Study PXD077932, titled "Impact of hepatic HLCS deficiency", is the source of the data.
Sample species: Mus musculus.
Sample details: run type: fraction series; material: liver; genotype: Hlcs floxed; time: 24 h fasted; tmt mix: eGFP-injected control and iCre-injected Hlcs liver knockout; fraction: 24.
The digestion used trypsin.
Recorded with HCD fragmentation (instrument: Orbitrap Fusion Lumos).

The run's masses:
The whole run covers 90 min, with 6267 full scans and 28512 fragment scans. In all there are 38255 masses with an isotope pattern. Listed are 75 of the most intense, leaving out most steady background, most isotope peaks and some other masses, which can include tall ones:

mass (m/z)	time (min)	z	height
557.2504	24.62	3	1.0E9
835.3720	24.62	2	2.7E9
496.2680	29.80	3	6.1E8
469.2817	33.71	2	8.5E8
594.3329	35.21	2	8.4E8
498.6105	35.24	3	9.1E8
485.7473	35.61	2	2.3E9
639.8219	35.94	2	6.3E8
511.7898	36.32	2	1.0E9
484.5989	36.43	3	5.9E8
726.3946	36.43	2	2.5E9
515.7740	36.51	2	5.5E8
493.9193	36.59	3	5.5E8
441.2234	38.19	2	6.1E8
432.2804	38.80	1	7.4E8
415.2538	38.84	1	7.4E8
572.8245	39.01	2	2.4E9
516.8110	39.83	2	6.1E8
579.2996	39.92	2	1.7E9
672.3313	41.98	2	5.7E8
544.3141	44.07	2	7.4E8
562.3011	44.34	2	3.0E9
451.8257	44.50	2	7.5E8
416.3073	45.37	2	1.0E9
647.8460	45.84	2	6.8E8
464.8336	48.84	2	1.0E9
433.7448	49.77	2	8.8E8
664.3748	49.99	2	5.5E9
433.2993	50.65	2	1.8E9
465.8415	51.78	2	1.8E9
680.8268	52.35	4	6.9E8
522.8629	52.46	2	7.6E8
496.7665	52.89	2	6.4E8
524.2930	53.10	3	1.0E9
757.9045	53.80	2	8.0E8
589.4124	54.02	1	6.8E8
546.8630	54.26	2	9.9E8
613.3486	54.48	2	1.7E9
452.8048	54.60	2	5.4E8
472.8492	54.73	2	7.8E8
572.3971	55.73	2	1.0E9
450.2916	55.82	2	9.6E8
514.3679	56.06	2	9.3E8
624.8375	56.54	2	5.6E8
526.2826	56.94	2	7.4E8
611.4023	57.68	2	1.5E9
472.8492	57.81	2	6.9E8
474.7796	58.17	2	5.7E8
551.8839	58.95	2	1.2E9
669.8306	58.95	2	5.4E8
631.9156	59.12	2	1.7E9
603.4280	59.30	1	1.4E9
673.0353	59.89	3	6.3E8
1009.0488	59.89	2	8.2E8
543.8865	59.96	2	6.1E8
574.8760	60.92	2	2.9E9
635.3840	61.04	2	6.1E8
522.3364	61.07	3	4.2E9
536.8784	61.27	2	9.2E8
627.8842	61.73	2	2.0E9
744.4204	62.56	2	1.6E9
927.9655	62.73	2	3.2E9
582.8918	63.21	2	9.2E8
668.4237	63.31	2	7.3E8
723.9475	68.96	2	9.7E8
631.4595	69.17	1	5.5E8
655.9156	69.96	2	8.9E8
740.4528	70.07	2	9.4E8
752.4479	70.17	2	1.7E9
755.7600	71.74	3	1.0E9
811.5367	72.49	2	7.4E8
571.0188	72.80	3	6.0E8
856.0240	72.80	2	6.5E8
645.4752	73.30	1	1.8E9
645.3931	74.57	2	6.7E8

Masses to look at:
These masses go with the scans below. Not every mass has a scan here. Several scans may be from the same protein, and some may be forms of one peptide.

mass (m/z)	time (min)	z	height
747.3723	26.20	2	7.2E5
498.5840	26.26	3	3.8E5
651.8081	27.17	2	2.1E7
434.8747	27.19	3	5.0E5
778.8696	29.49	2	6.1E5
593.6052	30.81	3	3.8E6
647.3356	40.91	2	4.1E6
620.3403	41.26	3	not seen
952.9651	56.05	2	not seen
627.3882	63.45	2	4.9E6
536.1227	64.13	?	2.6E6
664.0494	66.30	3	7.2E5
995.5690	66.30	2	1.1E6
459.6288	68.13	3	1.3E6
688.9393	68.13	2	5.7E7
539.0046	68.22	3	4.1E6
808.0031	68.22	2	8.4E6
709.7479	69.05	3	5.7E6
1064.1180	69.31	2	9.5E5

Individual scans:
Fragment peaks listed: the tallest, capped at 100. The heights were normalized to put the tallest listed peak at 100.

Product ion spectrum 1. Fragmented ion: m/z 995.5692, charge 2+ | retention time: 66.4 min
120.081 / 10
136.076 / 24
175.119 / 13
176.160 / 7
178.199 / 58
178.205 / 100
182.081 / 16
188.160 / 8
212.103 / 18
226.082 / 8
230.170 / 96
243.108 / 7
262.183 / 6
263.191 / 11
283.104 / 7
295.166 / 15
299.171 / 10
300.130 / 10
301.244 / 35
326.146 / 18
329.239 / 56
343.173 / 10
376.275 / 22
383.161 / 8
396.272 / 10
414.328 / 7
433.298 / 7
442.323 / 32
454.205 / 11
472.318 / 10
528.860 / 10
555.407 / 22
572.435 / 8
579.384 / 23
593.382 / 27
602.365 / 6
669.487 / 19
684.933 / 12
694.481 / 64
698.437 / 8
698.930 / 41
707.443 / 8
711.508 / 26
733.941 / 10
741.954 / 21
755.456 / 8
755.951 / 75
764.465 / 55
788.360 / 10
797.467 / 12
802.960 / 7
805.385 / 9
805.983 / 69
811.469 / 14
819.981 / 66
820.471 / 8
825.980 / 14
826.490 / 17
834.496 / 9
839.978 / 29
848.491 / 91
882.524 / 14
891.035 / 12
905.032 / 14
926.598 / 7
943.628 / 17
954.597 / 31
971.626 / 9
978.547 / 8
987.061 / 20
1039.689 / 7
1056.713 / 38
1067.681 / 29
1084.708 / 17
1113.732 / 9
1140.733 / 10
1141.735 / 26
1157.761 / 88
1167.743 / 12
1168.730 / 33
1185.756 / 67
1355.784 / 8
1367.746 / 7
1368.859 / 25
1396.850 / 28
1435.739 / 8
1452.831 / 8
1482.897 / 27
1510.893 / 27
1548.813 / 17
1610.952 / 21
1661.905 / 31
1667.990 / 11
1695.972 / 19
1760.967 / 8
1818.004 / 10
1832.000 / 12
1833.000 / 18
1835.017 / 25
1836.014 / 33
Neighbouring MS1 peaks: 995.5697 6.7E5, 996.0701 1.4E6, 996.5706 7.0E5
Putative peptide: [+229.1629]-VILRPYLTPNNQGLY
Probability: 0.99
From: Aminopeptidase N (Anpep, P97449)
Peak identities: immonium Y at 136.076 | y1 at 182.081 | int PN at 212.103 | intact tag at 230.170 | int NQ at 243.108 | y2 at 295.166 | int QGL at 299.171 | int NQG at 300.130 | a1 at 301.244 | int PNN at 326.146 | b1 at 329.239 | a2 at 414.328 | b2 at 442.323 | int PNNQ at 454.205 | b3 at 555.407 | b8²⁺ at 593.382 | b4-NH3 at 694.481 | b10²⁺ at 698.930 | b4 at 711.508 | b11²⁺ at 755.951 | y7-NH3 at 788.360 | y7 at 805.385 | b12-NH3²⁺ at 811.469 | b12²⁺ at 819.981 | b13-NH3²⁺ at 839.978 | b13²⁺ at 848.491 | b14²⁺ at 905.032 | a6 at 943.628 | b6-NH3 at 954.597 | b6 at 971.626 | prec-NH3²⁺ at 987.061 | a7 at 1056.713 | b7-NH3 at 1067.681 | b7 at 1084.708 | a8 at 1157.761 | b8-H2O at 1167.743 | b8-NH3 at 1168.730 | b8 at 1185.756 | a10 at 1368.859 | b10 at 1396.850 | y12 at 1435.739 | a11 at 1482.897 | b11 at 1510.893 | y13 at 1548.813 | y14 at 1661.905 | a13 at 1667.990 | b13 at 1695.972

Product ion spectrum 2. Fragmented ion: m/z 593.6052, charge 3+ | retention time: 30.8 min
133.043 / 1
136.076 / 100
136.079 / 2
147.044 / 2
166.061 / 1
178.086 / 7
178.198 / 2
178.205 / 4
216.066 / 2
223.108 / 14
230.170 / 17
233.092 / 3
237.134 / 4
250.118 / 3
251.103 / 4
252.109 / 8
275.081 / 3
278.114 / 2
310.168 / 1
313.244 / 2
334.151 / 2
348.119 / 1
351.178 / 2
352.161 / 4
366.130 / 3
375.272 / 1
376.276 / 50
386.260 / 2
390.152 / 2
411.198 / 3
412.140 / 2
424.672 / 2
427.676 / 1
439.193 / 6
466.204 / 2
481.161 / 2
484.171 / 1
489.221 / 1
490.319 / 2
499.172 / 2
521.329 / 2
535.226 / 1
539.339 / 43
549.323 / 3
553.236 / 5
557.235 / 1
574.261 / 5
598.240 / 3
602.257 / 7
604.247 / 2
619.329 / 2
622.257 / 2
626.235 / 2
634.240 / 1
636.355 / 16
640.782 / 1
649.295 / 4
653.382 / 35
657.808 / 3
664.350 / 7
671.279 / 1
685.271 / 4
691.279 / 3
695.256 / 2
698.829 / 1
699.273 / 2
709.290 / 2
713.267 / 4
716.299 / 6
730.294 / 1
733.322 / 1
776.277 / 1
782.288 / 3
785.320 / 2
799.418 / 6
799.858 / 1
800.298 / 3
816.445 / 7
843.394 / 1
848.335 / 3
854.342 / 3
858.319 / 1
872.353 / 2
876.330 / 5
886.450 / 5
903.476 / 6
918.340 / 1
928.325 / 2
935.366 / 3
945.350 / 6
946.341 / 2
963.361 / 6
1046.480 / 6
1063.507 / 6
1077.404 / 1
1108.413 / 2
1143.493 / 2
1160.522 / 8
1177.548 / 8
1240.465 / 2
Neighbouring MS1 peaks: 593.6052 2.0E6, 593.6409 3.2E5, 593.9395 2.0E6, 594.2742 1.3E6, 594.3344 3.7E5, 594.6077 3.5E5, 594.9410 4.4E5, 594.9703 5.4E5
Putative peptide: YSDVHNC[+57.0215]SYNYK[+229.1629]
Probability: 0.99
From: AN1-type zinc finger protein 6 (Zfand6, Q9DCH6)
Peak identities: immonium C(cam) at 133.043 | immonium Y at 136.076 | a2 at 223.108 | intact tag at 230.170 | b2-H2O at 233.092 | int VH at 237.134 | int YN-CO at 250.118 | b2 at 251.103 | int HN at 252.109 | int NC[+57.0215] at 275.081 | int YN at 278.114 | b3-H2O at 348.119 | int VHN at 351.178 | int DVH at 352.161 | b3 at 366.130 | y1 at 376.276 | int HNC[+57.0215] at 412.140 | int SDVH at 439.193 | int DVHN at 466.204 | int HNC[+57.0215]S at 499.172 | y2-H2O at 521.329 | y2 at 539.339 | a5 at 574.261 | b5 at 602.257 | y3-NH3 at 636.355 | y8-NH3²⁺ at 649.295 | y3 at 653.382 | y8²⁺ at 657.808 | y9-NH3²⁺ at 698.829 | b6-NH3 at 699.273 | b6 at 716.299 | y4-NH3 at 799.418 | y11-NH3²⁺ at 799.858 | y4 at 816.445 | a7 at 848.335 | b7-H2O at 858.319 | b7 at 876.330 | y5-NH3 at 886.450 | y5 at 903.476 | a8 at 935.366 | b8-H2O at 945.350 | b8-NH3 at 946.341 | b8 at 963.361 | y6-NH3 at 1046.480 | y6 at 1063.507 | b9-H2O at 1108.413 | y7-NH3 at 1160.522 | y7 at 1177.548 | b10 at 1240.465

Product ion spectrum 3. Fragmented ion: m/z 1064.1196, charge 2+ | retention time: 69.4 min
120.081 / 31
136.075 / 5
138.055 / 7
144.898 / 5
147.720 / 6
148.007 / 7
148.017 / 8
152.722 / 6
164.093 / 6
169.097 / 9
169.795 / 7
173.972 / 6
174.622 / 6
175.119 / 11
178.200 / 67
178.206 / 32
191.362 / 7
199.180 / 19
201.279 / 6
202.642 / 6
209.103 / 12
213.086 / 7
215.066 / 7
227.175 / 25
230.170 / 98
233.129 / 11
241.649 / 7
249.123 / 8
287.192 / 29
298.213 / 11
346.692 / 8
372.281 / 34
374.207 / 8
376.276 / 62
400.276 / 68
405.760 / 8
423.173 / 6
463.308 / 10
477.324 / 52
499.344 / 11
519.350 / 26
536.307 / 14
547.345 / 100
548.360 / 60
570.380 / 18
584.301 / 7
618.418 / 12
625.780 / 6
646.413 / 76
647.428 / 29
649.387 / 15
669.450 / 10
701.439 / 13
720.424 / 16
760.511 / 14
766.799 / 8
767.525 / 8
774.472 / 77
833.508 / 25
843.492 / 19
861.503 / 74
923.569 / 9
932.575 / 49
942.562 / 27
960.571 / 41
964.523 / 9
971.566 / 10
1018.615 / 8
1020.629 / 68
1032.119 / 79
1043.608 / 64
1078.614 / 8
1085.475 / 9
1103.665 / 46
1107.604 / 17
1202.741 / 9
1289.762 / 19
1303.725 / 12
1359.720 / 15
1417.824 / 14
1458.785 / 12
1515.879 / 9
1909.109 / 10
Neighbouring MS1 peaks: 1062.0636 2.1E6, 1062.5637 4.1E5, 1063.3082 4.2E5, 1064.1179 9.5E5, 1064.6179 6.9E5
Putative peptide: [+229.1629]-GIFVQSVM[+15.9949]PYLVATK[+229.1629]
Probability: 0.99
From: Very-long-chain 3-oxoacyl-CoA reductase (Hsd17b12, O70503)
Peak identities: immonium F at 120.081 | immonium Y at 136.075 | intact tag at 230.170 | b1 at 287.192 | a2 at 372.281 | int PYL at 374.207 | y1 at 376.276 | b2 at 400.276 | y2 at 477.324 | a3 at 519.350 | b3 at 547.345 | y3 at 548.360 | a4 at 618.418 | b4 at 646.413 | y4 at 647.428 | y5 at 760.511 | b5 at 774.472 | a6 at 833.508 | b6-H2O at 843.492 | b6 at 861.503 | y6 at 923.569 | a7 at 932.575 | b7-H2O at 942.562 | b7 at 960.571 | y7 at 1020.629 | prec-CH4SO²⁺ at 1032.119 | b8-CH4SO at 1043.608 | y8-CH4SO at 1103.665 | b8 at 1107.604 | y9-CH4SO at 1202.741 | y10-CH4SO at 1289.762 | b10-CH4SO at 1303.725 | y11-CH4SO at 1417.824 | b12-CH4SO at 1515.879

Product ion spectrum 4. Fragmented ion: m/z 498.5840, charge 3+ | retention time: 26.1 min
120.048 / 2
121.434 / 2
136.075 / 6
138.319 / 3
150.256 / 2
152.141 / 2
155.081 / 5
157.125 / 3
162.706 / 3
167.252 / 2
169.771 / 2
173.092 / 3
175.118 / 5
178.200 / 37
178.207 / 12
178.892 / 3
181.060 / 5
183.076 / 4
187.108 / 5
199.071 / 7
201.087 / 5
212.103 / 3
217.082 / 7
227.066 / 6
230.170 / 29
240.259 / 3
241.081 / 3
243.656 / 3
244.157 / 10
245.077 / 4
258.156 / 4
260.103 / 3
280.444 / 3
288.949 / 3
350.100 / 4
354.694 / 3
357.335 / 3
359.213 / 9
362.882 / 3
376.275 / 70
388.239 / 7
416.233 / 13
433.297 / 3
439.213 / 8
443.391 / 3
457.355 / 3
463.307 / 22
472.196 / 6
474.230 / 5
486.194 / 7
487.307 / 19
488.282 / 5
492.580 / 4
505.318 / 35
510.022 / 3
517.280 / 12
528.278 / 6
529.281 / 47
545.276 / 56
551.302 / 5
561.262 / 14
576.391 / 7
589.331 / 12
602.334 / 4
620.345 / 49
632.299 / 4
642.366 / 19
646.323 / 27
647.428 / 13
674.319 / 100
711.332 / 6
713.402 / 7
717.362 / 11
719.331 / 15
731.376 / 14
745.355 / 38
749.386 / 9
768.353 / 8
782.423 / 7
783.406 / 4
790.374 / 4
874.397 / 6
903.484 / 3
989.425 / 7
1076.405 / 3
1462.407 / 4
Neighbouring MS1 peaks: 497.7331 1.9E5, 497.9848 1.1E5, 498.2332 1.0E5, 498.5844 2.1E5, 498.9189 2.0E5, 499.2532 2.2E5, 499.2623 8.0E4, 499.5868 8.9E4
Putative peptide: [+229.1629]-EGEEAEDEK[+229.1629]
Probability: 0.99
From: Trem-like transcript 1 protein (Treml1, Q8K558)
Peak identities: int EA-CO at 173.092 | int EA-H2O at 183.076 | int EA at 201.087 | int ED-CO at 217.082 | int ED-H2O at 227.066 | intact tag at 230.170 | y2-H2O²⁺ at 244.157 | int ED at 245.077 | b1 at 359.213 | y1 at 376.275 | a2 at 388.239 | b2 at 416.233 | y2-H2O at 487.307 | prec-H2O³⁺ at 492.580 | y2 at 505.318 | a3 at 517.280 | b3 at 545.276 | y3-H2O at 602.334 | y3 at 620.345 | a4 at 646.323 | b4 at 674.319 | a5 at 717.362 | y4-H2O at 731.376 | b5 at 745.355 | y4 at 749.386 | b6 at 874.397 | b7 at 989.425

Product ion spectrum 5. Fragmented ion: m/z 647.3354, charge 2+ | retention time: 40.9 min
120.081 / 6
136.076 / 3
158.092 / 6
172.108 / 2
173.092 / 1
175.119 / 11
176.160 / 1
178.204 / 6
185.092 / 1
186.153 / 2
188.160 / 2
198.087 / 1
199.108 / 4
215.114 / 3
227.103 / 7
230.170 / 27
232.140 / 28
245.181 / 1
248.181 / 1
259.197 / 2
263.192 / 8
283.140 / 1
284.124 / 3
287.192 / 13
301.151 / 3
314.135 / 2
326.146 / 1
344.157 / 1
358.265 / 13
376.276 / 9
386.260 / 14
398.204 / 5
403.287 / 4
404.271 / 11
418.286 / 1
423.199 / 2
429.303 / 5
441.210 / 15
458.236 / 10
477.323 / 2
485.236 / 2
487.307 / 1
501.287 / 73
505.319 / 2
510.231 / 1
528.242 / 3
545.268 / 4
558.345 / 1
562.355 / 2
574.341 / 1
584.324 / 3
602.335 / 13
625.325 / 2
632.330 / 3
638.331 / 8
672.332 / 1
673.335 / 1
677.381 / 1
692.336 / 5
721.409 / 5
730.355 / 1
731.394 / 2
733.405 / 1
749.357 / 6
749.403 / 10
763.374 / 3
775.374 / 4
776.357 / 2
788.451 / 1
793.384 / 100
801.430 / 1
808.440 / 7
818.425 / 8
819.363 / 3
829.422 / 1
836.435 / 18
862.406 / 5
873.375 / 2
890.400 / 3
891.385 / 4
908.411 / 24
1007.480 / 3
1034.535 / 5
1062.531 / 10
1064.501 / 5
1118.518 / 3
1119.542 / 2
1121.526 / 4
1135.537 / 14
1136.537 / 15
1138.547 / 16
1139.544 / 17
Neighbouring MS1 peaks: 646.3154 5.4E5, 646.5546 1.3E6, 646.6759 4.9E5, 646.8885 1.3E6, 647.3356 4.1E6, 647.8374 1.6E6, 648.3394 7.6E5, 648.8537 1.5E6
Putative peptide: [+229.1629]-GVN[+0.9840]TFSPEGR
Probability: 0.99
From: Proteasome subunit alpha type-5 (Psma5, Q9Z2U1)
Peak identities: immonium F at 120.081 | y1-NH3 at 158.092 | y1 at 175.119 | int SP at 185.092 | int PE-CO at 199.108 | y2-NH3 at 215.114 | int PE at 227.103 | intact tag at 230.170 | y2 at 232.140 | a1 at 259.197 | int PEG at 284.124 | b1 at 287.192 | int SPE at 314.135 | y3-NH3 at 344.157 | a2 at 358.265 | b2 at 386.260 | y4-NH3 at 441.210 | y4 at 458.236 | b3 at 501.287 | y5-NH3 at 528.242 | y5 at 545.268 | a4 at 574.341 | b4-H2O at 584.324 | b4 at 602.335 | prec-H2O²⁺ at 638.331 | y6 at 692.336 | a5 at 721.409 | b5-H2O at 731.394 | b5 at 749.403 | y7-H2O at 775.374 | y7-NH3 at 776.357 | y7 at 793.384 | a6 at 808.440 | b6-H2O at 818.425 | b6 at 836.435 | y8-H2O at 890.400 | y8-NH3 at 891.385 | y8 at 908.411 | y9 at 1007.480 | a8 at 1034.535 | b8 at 1062.531 | b9 at 1119.542

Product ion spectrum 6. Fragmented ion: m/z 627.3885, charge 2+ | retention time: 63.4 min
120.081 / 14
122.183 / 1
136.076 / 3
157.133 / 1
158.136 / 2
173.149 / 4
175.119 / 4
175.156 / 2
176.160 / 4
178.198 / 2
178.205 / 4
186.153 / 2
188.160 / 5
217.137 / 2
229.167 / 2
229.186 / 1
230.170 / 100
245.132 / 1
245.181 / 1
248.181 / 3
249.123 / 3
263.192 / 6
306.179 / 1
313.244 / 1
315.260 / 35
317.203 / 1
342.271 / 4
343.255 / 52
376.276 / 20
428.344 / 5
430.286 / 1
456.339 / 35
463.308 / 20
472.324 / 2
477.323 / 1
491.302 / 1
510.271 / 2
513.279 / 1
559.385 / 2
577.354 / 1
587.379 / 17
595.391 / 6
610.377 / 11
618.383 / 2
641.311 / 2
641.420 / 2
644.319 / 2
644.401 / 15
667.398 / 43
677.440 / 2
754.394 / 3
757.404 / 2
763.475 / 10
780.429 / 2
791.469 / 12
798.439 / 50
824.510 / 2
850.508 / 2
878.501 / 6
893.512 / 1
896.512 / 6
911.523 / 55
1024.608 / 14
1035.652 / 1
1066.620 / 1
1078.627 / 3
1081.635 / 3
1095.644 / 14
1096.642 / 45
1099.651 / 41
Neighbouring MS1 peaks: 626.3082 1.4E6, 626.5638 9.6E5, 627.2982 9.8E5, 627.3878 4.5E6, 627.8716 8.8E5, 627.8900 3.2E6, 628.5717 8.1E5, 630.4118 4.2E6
Putative peptide: [+229.1629]-IIMGFSK[+229.1629]
Probability: 0.99
From: Very-long-chain 3-oxoacyl-CoA reductase (Hsd17b12, O70503)
Peak identities: immonium F at 120.081 | int IM-CO at 217.137 | intact tag at 230.170 | int IM at 245.132 | a1 at 315.260 | b1 at 343.255 | y1 at 376.276 | a2 at 428.344 | b2 at 456.339 | y2 at 463.308 | a3 at 559.385 | b3 at 587.379 | y3 at 610.377 | prec-H2O²⁺ at 618.383 | b4 at 644.401 | y4 at 667.398 | a5 at 763.475 | y5-H2O at 780.429 | b5 at 791.469 | y5 at 798.439 | a6 at 850.508 | b6 at 878.501 | y6-H2O at 893.512 | y6 at 911.523

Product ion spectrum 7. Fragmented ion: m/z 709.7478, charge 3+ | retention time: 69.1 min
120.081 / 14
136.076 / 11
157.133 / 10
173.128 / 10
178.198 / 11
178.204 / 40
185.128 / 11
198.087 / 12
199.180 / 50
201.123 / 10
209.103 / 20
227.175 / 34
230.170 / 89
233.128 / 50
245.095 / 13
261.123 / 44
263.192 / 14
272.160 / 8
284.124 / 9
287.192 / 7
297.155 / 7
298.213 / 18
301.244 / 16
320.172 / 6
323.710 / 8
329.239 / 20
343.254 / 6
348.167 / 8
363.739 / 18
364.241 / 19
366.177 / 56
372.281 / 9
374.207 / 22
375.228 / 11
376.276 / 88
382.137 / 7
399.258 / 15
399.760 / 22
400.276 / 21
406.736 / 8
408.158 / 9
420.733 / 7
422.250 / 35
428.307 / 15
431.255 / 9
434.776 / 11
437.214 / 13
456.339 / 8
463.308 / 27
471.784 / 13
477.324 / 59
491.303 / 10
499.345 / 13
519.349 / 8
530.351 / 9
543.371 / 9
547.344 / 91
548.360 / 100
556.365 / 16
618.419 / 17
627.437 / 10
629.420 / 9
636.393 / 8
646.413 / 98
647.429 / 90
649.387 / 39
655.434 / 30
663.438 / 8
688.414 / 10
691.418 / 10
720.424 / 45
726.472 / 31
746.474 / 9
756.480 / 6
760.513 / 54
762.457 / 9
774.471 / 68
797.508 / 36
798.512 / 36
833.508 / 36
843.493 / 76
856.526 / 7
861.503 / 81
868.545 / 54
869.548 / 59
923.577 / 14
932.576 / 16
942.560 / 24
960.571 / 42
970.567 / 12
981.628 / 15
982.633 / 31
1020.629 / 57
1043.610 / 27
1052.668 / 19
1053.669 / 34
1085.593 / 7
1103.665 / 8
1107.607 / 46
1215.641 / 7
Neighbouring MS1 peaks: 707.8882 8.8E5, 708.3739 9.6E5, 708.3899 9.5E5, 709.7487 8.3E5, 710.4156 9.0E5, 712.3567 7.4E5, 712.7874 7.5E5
Same neutral mass as scan 3, at another charge and at about the same time. Shared peaks include that scan's b8, y1, y2, y3, y4, y5, y6 and y7.
Putative peptide: [+229.1629]-GIFVQSVM[+15.9949]PYLVATK[+229.1629]
Probability: 0.99
From: Very-long-chain 3-oxoacyl-CoA reductase (Hsd17b12, O70503)
Peak identities: immonium F at 120.081 | immonium Y at 136.076 | intact tag at 230.170 | int PY-CO at 233.128 | int M[+15.9949]P at 245.095 | int PY at 261.123 | int VAT at 272.160 | b1 at 287.192 | a2 at 372.281 | int PYL at 374.207 | y1 at 376.276 | b2 at 400.276 | int M[+15.9949]PY at 408.158 | y2 at 477.324 | a3 at 519.349 | y3-H2O at 530.351 | b3 at 547.344 | y3 at 548.360 | a4 at 618.419 | y4-H2O at 629.420 | b4 at 646.413 | y4 at 647.429 | prec-CH4SO³⁺ at 688.414 | a5 at 746.474 | y5 at 760.513 | b5 at 774.471 | a6 at 833.508 | b6-H2O at 843.493 | b6 at 861.503 | y6 at 923.577 | a7 at 932.576 | b7-H2O at 942.560 | b7 at 960.571 | y7 at 1020.629 | b8-CH4SO at 1043.610 | y8-CH4SO at 1103.665 | b8 at 1107.607

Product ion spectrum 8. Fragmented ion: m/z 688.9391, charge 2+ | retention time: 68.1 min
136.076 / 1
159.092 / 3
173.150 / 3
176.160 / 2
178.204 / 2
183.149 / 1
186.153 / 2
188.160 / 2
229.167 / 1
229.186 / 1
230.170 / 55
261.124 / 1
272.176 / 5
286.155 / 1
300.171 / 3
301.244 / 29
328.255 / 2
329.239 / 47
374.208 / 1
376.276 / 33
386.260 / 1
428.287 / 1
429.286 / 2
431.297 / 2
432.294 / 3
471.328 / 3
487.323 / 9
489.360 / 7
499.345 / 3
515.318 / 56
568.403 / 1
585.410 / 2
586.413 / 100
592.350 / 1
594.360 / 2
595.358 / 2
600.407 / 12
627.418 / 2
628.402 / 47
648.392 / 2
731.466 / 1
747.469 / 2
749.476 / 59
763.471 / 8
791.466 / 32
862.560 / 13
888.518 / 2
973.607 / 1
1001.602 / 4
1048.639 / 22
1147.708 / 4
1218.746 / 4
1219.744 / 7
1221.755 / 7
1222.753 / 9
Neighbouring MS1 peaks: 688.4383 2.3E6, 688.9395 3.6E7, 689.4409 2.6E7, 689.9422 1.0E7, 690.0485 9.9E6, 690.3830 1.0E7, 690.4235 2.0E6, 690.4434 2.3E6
Putative peptide: [+229.1629]-VWIYPIK[+229.1629]
Probability: 0.99
From: Mitochondrial amidoxime reducing component 2 (Mtarc2, Q922Q1)
Peak identities: immonium Y at 136.076 | immonium W at 159.092 | intact tag at 230.170 | int YP at 261.124 | int WI-CO at 272.176 | int WI at 300.171 | a1 at 301.244 | b1 at 329.239 | int IYP at 374.208 | y1 at 376.276 | a2 at 487.323 | y2 at 489.360 | b2 at 515.318 | y3-H2O at 568.403 | y3 at 586.413 | a3 at 600.407 | b3 at 628.402 | y4-H2O at 731.466 | y4 at 749.476 | a4 at 763.471 | b4 at 791.466 | y5 at 862.560 | b5 at 888.518 | a6 at 973.607 | b6 at 1001.602 | y6 at 1048.639

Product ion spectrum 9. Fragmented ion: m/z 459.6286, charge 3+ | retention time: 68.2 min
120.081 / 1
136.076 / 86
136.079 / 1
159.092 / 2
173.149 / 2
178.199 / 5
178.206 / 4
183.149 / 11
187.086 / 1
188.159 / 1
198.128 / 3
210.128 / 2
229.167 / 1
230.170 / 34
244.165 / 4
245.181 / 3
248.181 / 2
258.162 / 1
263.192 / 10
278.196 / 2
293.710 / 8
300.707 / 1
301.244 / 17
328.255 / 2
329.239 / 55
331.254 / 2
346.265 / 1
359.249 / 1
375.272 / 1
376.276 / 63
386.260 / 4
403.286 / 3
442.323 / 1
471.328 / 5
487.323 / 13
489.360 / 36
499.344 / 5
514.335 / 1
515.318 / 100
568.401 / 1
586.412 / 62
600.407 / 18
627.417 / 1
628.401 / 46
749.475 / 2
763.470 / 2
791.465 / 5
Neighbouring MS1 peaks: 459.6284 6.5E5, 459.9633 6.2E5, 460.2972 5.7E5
Same neutral mass as scan 8, at another charge and at about the same time. Recurring here: scan 8's b1, b2, b3, b4, y1, y2, y3 and y4.
Putative peptide: [+229.1629]-VWIYPIK[+229.1629]
Probability: 0.99
From: Mitochondrial amidoxime reducing component 2 (Mtarc2, Q922Q1)
Peak identities: immonium Y at 136.076 | immonium W at 159.092 | intact tag at 230.170 | y2²⁺ at 245.181 | y3²⁺ at 293.710 | a1 at 301.244 | b1 at 329.239 | y1-NH3 at 359.249 | y1 at 376.276 | a2 at 487.323 | y2 at 489.360 | b2 at 515.318 | y3-H2O at 568.401 | y3 at 586.412 | a3 at 600.407 | b3 at 628.401 | y4 at 749.475 | a4 at 763.470 | b4 at 791.465

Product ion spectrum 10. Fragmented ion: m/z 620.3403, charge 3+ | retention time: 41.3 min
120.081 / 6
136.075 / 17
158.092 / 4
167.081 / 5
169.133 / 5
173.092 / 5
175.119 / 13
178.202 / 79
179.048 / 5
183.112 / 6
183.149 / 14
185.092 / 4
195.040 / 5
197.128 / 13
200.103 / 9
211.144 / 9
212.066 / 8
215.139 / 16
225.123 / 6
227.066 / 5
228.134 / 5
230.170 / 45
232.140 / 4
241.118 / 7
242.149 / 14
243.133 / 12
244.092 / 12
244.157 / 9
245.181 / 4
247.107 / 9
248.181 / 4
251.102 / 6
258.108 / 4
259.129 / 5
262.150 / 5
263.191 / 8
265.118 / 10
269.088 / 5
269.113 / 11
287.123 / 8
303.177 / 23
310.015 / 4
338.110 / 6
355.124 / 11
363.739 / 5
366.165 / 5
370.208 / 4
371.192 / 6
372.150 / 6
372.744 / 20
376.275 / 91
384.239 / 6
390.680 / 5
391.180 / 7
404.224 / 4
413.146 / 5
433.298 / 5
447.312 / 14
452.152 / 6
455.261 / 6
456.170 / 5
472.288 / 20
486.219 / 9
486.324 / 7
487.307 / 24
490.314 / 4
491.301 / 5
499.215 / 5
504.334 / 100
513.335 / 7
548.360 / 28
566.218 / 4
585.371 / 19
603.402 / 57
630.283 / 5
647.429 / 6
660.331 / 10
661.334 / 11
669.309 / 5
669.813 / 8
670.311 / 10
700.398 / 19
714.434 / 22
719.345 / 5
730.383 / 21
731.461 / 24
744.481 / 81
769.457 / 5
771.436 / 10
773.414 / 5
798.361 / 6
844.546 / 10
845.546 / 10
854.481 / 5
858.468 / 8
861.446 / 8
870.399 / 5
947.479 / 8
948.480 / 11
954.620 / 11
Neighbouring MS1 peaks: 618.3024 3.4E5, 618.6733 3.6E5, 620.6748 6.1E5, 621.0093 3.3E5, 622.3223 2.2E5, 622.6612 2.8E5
Putative peptide: LEQDQTTAQLQVQK[+229.1629]
Probability: 0.99
From: Microtubule-actin cross-linking factor 1, isoforms 1/2/3/4 (Macf1, Q9QXZ0)
Peak identities: a2 at 215.139 | b2-H2O at 225.123 | intact tag at 230.170 | b2 at 243.133 | y2-NH3²⁺ at 244.157 | int QLQ at 370.208 | b3 at 371.192 | int QDQ at 372.150 | y1 at 376.275 | b4 at 486.219 | y2-H2O at 486.324 | y2-NH3 at 487.307 | y2 at 504.334 | y3 at 603.402 | y4-NH3 at 714.434 | y4 at 731.461 | b7-H2O at 798.361 | y5 at 844.546

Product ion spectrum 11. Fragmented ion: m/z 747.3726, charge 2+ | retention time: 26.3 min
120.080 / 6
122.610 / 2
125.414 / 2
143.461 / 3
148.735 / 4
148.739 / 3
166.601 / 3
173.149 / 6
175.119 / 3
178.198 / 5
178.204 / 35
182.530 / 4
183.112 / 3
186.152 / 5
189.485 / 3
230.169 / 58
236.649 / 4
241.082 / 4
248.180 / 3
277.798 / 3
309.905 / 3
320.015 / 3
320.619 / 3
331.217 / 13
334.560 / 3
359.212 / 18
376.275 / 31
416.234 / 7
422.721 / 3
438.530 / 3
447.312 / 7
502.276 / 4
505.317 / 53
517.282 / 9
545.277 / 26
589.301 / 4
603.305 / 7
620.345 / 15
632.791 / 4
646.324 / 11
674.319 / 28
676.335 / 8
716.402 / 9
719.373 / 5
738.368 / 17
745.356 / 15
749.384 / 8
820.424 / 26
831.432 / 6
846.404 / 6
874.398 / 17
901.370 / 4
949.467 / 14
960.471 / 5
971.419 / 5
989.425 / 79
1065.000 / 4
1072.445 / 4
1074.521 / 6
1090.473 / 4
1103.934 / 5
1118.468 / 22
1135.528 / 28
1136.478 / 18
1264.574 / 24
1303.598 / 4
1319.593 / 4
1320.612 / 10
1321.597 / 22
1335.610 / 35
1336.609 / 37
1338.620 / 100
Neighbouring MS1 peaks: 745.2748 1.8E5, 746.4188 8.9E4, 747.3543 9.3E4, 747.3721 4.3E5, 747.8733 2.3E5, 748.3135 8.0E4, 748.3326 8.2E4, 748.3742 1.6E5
Same neutral mass as scan 4, in a different charge state and at about the same time. Shared peaks include scan 4's b4, b5, b6, b7, y1, y2, y3 and y4.
Putative peptide: [+229.1629]-EGEEAEDEK[+229.1629]
Probability: 0.99
From: Trem-like transcript 1 protein (Treml1, Q8K558)
Peak identities: intact tag at 230.169 | a1 at 331.217 | b1 at 359.212 | y1 at 376.275 | b2 at 416.234 | y2 at 505.317 | a3 at 517.282 | b3 at 545.277 | y3 at 620.345 | a4 at 646.324 | b4 at 674.319 | prec-H2O²⁺ at 738.368 | b5 at 745.356 | y4 at 749.384 | y5 at 820.424 | a6 at 846.404 | b6 at 874.398 | y6 at 949.467 | b7-H2O at 971.419 | b7 at 989.425 | a8 at 1090.473 | b8 at 1118.468 | y8 at 1135.528

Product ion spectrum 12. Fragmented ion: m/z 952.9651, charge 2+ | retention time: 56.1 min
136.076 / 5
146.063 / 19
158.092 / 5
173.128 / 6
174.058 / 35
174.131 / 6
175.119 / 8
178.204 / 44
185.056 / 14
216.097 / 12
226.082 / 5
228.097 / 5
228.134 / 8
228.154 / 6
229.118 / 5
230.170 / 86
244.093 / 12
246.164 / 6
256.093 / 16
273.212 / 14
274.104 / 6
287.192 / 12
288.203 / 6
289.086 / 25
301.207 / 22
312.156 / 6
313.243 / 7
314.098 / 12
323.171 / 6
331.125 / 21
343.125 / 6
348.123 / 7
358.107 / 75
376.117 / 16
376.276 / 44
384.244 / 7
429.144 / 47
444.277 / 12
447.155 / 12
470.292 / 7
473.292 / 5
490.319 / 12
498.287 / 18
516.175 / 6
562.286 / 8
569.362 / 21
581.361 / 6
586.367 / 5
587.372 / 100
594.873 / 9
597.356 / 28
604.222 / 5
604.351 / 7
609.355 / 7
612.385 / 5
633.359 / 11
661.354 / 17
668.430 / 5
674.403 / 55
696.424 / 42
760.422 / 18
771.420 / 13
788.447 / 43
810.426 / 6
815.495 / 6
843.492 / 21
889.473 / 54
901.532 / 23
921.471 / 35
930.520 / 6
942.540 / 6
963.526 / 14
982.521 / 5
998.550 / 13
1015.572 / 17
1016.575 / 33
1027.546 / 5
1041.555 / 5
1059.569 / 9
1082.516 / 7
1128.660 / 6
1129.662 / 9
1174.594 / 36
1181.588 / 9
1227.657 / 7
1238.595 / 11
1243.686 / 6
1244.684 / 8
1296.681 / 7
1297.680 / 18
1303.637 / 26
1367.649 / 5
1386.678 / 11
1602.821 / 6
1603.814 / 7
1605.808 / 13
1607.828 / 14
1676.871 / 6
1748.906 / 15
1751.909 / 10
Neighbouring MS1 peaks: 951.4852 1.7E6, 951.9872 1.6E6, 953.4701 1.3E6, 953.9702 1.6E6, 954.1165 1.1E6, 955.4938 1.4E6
Putative peptide: [+42.0106]-MDSASQDINLNSPNK[+229.1629]
Probability: 0.99
From: Tumor protein D54 (Tpd52l2, Q9CYZ2)
Peak identities: a1 at 146.063 | b1 at 174.058 | intact tag at 230.170 | int DSA-H2O at 256.093 | int DSA at 274.104 | b2 at 289.086 | int SQD at 331.125 | a3 at 348.123 | b3-H2O at 358.107 | b3 at 376.117 | y1 at 376.276 | b4-H2O at 429.144 | b4 at 447.155 | y2-NH3 at 473.292 | y2 at 490.319 | b5-H2O at 516.175 | y3-H2O at 569.362 | y3 at 587.372 | y4 at 674.403 | y5-NH3 at 771.420 | y5 at 788.447 | y6 at 901.532 | y7-NH3 at 998.550 | y7 at 1015.572 | y8 at 1128.660 | y9 at 1243.686 | y9 M+1 at 1244.684

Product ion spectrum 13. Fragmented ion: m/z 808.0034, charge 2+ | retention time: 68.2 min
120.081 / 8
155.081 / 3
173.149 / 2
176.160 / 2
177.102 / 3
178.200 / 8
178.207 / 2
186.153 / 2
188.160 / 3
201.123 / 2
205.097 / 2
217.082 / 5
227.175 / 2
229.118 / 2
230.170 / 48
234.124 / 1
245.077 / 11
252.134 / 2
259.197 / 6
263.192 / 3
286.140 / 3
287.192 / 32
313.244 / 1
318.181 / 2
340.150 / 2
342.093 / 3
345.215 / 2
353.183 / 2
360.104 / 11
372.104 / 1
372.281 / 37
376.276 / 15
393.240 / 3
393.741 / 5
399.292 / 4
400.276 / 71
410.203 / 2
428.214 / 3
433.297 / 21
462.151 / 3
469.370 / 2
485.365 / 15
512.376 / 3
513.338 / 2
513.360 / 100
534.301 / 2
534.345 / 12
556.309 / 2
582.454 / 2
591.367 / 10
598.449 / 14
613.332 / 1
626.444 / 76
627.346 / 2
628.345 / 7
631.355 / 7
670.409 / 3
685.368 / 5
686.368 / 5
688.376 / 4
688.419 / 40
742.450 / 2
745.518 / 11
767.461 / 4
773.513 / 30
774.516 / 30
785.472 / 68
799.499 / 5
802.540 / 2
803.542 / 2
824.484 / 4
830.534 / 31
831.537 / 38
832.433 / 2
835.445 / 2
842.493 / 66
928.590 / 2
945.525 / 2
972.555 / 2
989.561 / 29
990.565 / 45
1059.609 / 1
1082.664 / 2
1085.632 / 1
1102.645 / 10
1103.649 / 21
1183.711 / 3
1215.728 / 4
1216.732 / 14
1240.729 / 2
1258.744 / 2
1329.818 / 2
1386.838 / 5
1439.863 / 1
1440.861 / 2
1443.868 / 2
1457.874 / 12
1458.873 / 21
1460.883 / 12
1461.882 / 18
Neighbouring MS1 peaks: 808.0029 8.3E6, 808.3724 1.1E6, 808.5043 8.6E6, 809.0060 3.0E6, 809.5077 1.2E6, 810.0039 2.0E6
Putative peptide: [+229.1629]-GILLFGPPGTGK[+229.1629]
Probability: 0.99
From: Vacuolar protein sorting-associated protein 4B (Vps4b, P46467) (or a close relative)
Peak identities: immonium F at 120.081 | int GP at 155.081 | int FG-CO at 177.102 | int FG at 205.097 | int IL at 227.175 | intact tag at 230.170 | int GPP at 252.134 | a1 at 259.197 | b1 at 287.192 | int LFG at 318.181 | int PPGT at 353.183 | a2 at 372.281 | y1 at 376.276 | y6²⁺ at 393.240 | b2 at 400.276 | int PPGTG at 410.203 | y2 at 433.297 | a3 at 485.365 | b3 at 513.360 | y3 at 534.345 | y4 at 591.367 | a4 at 598.449 | b4 at 626.444 | y5-H2O at 670.409 | y5 at 688.419 | a5 at 745.518 | y6-H2O at 767.461 | b5 at 773.513 | b5 M+1 at 774.516 | y6 at 785.472 | a6 at 802.540 | a6 M+1 at 803.542 | y7-H2O at 824.484 | b6 at 830.534 | y7 at 842.493 | y8 at 989.561 | y9 at 1102.645 | y10 at 1215.728

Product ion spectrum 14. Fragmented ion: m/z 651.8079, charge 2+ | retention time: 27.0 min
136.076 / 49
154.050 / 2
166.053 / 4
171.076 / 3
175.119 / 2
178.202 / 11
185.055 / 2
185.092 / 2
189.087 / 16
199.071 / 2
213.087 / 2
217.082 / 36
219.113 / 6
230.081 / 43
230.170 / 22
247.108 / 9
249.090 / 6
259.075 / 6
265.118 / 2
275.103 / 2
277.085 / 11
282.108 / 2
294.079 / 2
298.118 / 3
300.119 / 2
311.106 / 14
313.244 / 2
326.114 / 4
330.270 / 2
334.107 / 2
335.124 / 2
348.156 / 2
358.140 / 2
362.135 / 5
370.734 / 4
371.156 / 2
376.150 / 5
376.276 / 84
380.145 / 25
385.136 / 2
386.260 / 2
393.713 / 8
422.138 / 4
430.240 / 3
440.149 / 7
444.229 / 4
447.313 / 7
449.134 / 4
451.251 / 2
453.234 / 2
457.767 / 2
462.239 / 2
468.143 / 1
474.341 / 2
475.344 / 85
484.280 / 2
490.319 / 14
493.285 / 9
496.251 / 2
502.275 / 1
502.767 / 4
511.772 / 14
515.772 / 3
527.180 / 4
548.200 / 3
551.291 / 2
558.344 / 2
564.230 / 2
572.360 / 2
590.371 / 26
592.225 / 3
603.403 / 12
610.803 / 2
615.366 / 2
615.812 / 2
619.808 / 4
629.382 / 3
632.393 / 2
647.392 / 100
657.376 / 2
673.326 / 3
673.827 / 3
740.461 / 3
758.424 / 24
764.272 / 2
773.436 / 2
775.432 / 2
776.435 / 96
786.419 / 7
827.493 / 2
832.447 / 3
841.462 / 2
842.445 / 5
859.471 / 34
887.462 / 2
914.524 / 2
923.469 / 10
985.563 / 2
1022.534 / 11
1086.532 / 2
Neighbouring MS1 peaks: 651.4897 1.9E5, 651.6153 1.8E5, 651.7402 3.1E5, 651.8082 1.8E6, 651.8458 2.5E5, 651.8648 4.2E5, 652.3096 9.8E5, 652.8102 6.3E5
Putative peptide: SEYM[+15.9949]EGDVK[+229.1629]
Probability: 0.99
From: Aminopeptidase N (Anpep, P97449)
Peak identities: immonium Y at 136.076 | a2 at 189.087 | b2-H2O at 199.071 | b2 at 217.082 | intact tag at 230.170 | int M[+15.9949]E-CO at 249.090 | int M[+15.9949]E-H2O at 259.075 | int M[+15.9949]E at 277.085 | int YM[+15.9949] at 311.106 | int M[+15.9949]EG at 334.107 | b3-H2O at 362.135 | y1 at 376.276 | b3 at 380.145 | int EYM[+15.9949]-H2O at 422.138 | y6-CH4SO²⁺ at 430.240 | int EYM[+15.9949] at 440.149 | int M[+15.9949]EGD at 449.134 | y6-H2O²⁺ at 453.234 | y6²⁺ at 462.239 | y2 at 475.344 | b4 at 527.180 | y3-H2O at 572.360 | y3 at 590.371 | b5-CH4SO at 592.225 | prec-CH4SO²⁺ at 619.808 | y4-H2O at 629.382 | y4 at 647.392 | y5-H2O at 758.424 | b7-CH4SO at 764.272 | y5 at 776.435 | y6-CH4SO at 859.471 | y6 at 923.469 | y7-CH4SO at 1022.534 | y7 at 1086.532

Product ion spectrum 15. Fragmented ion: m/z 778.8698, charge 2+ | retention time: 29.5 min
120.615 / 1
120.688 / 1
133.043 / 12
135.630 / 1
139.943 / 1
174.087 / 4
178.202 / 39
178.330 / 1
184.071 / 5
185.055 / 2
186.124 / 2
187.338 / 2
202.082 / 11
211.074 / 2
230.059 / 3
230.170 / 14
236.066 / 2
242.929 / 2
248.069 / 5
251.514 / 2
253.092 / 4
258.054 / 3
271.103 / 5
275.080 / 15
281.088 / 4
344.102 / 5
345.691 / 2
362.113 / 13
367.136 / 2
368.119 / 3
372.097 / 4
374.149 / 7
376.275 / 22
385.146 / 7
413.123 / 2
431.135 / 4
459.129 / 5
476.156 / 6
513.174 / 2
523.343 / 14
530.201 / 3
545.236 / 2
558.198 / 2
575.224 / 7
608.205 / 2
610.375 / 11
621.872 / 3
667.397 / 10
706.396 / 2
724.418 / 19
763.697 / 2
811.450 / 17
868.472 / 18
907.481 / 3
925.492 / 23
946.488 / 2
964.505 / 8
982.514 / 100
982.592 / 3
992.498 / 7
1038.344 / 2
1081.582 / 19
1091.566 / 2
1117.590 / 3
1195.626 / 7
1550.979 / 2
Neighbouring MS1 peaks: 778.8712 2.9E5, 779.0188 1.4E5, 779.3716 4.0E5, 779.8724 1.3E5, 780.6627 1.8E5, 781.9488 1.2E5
Putative peptide: NSC[+57.0215]NVGGGSGGSFK[+229.1629]
Probability: 0.99
From: 7SK snRNA methylphosphate capping enzyme (Mepce, Q8K3A9)
Peak identities: immonium C(cam) at 133.043 | a2 at 174.087 | b2-H2O at 184.071 | b2-NH3 at 185.055 | b2 at 202.082 | int SC[+57.0215]-H2O at 230.059 | intact tag at 230.170 | int SC[+57.0215] at 248.069 | int C[+57.0215]N at 275.080 | b3-H2O at 344.102 | b3 at 362.113 | int C[+57.0215]NV at 374.149 | y1 at 376.275 | b4-NH3 at 459.129 | b4 at 476.156 | y2 at 523.343 | b5-NH3 at 558.198 | b5 at 575.224 | y3 at 610.375 | y4 at 667.397 | y5 at 724.418 | y6 at 811.450 | y7 at 868.472 | y8-H2O at 907.481 | y8 at 925.492 | y9-H2O at 964.505 | y9 at 982.514 | y10 at 1081.582 | y11 at 1195.626

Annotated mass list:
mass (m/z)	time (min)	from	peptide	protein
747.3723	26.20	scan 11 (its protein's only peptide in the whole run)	[+229.1629]-EGEEAEDEK[+229.1629]	Treml1 (rests on one peptide)
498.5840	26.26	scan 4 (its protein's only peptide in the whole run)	[+229.1629]-EGEEAEDEK[+229.1629]	Treml1 (rests on one peptide)
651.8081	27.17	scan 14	SEYM[+15.9949]EGDVK[+229.1629]	Anpep
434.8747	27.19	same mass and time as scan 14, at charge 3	SEYM[+15.9949]EGDVK[+229.1629]	Anpep
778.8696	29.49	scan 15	NSC[+57.0215]NVGGGSGGSFK[+229.1629]	Mepce
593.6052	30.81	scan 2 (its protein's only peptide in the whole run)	YSDVHNC[+57.0215]SYNYK[+229.1629]	Zfand6 (rests on one peptide)
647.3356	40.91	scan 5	[+229.1629]-GVN[+0.9840]TFSPEGR	Psma5
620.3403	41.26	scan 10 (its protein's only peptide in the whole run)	LEQDQTTAQLQVQK[+229.1629]	Macf1 (rests on one peptide)
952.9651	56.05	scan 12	[+42.0106]-MDSASQDINLNSPNK[+229.1629]	Tpd52l2
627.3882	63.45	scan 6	[+229.1629]-IIMGFSK[+229.1629]	Hsd17b12
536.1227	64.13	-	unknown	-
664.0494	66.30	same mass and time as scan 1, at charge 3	[+229.1629]-VILRPYLTPNNQGLY	Anpep
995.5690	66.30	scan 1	[+229.1629]-VILRPYLTPNNQGLY	Anpep
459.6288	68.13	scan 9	[+229.1629]-VWIYPIK[+229.1629]	Mtarc2
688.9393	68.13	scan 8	[+229.1629]-VWIYPIK[+229.1629]	Mtarc2
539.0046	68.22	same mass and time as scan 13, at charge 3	[+229.1629]-GILLFGPPGTGK[+229.1629]	Vps4b (or a close relative)
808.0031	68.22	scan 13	[+229.1629]-GILLFGPPGTGK[+229.1629]	Vps4b (or a close relative)
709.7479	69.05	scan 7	[+229.1629]-GIFVQSVM[+15.9949]PYLVATK[+229.1629]	Hsd17b12
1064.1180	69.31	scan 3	[+229.1629]-GIFVQSVM[+15.9949]PYLVATK[+229.1629]	Hsd17b12

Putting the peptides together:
- Scans 1 and 14: 2 peptides of Aminopeptidase N (Anpep, P97449). These scans cover residues 87-101 and 196-204 of its 966 residues.
- Scans 3, 6 and 7: 2 peptides of Very-long-chain 3-oxoacyl-CoA reductase (Hsd17b12, O70503). These scans cover residues 224-238 and 293-299 of its 312 residues.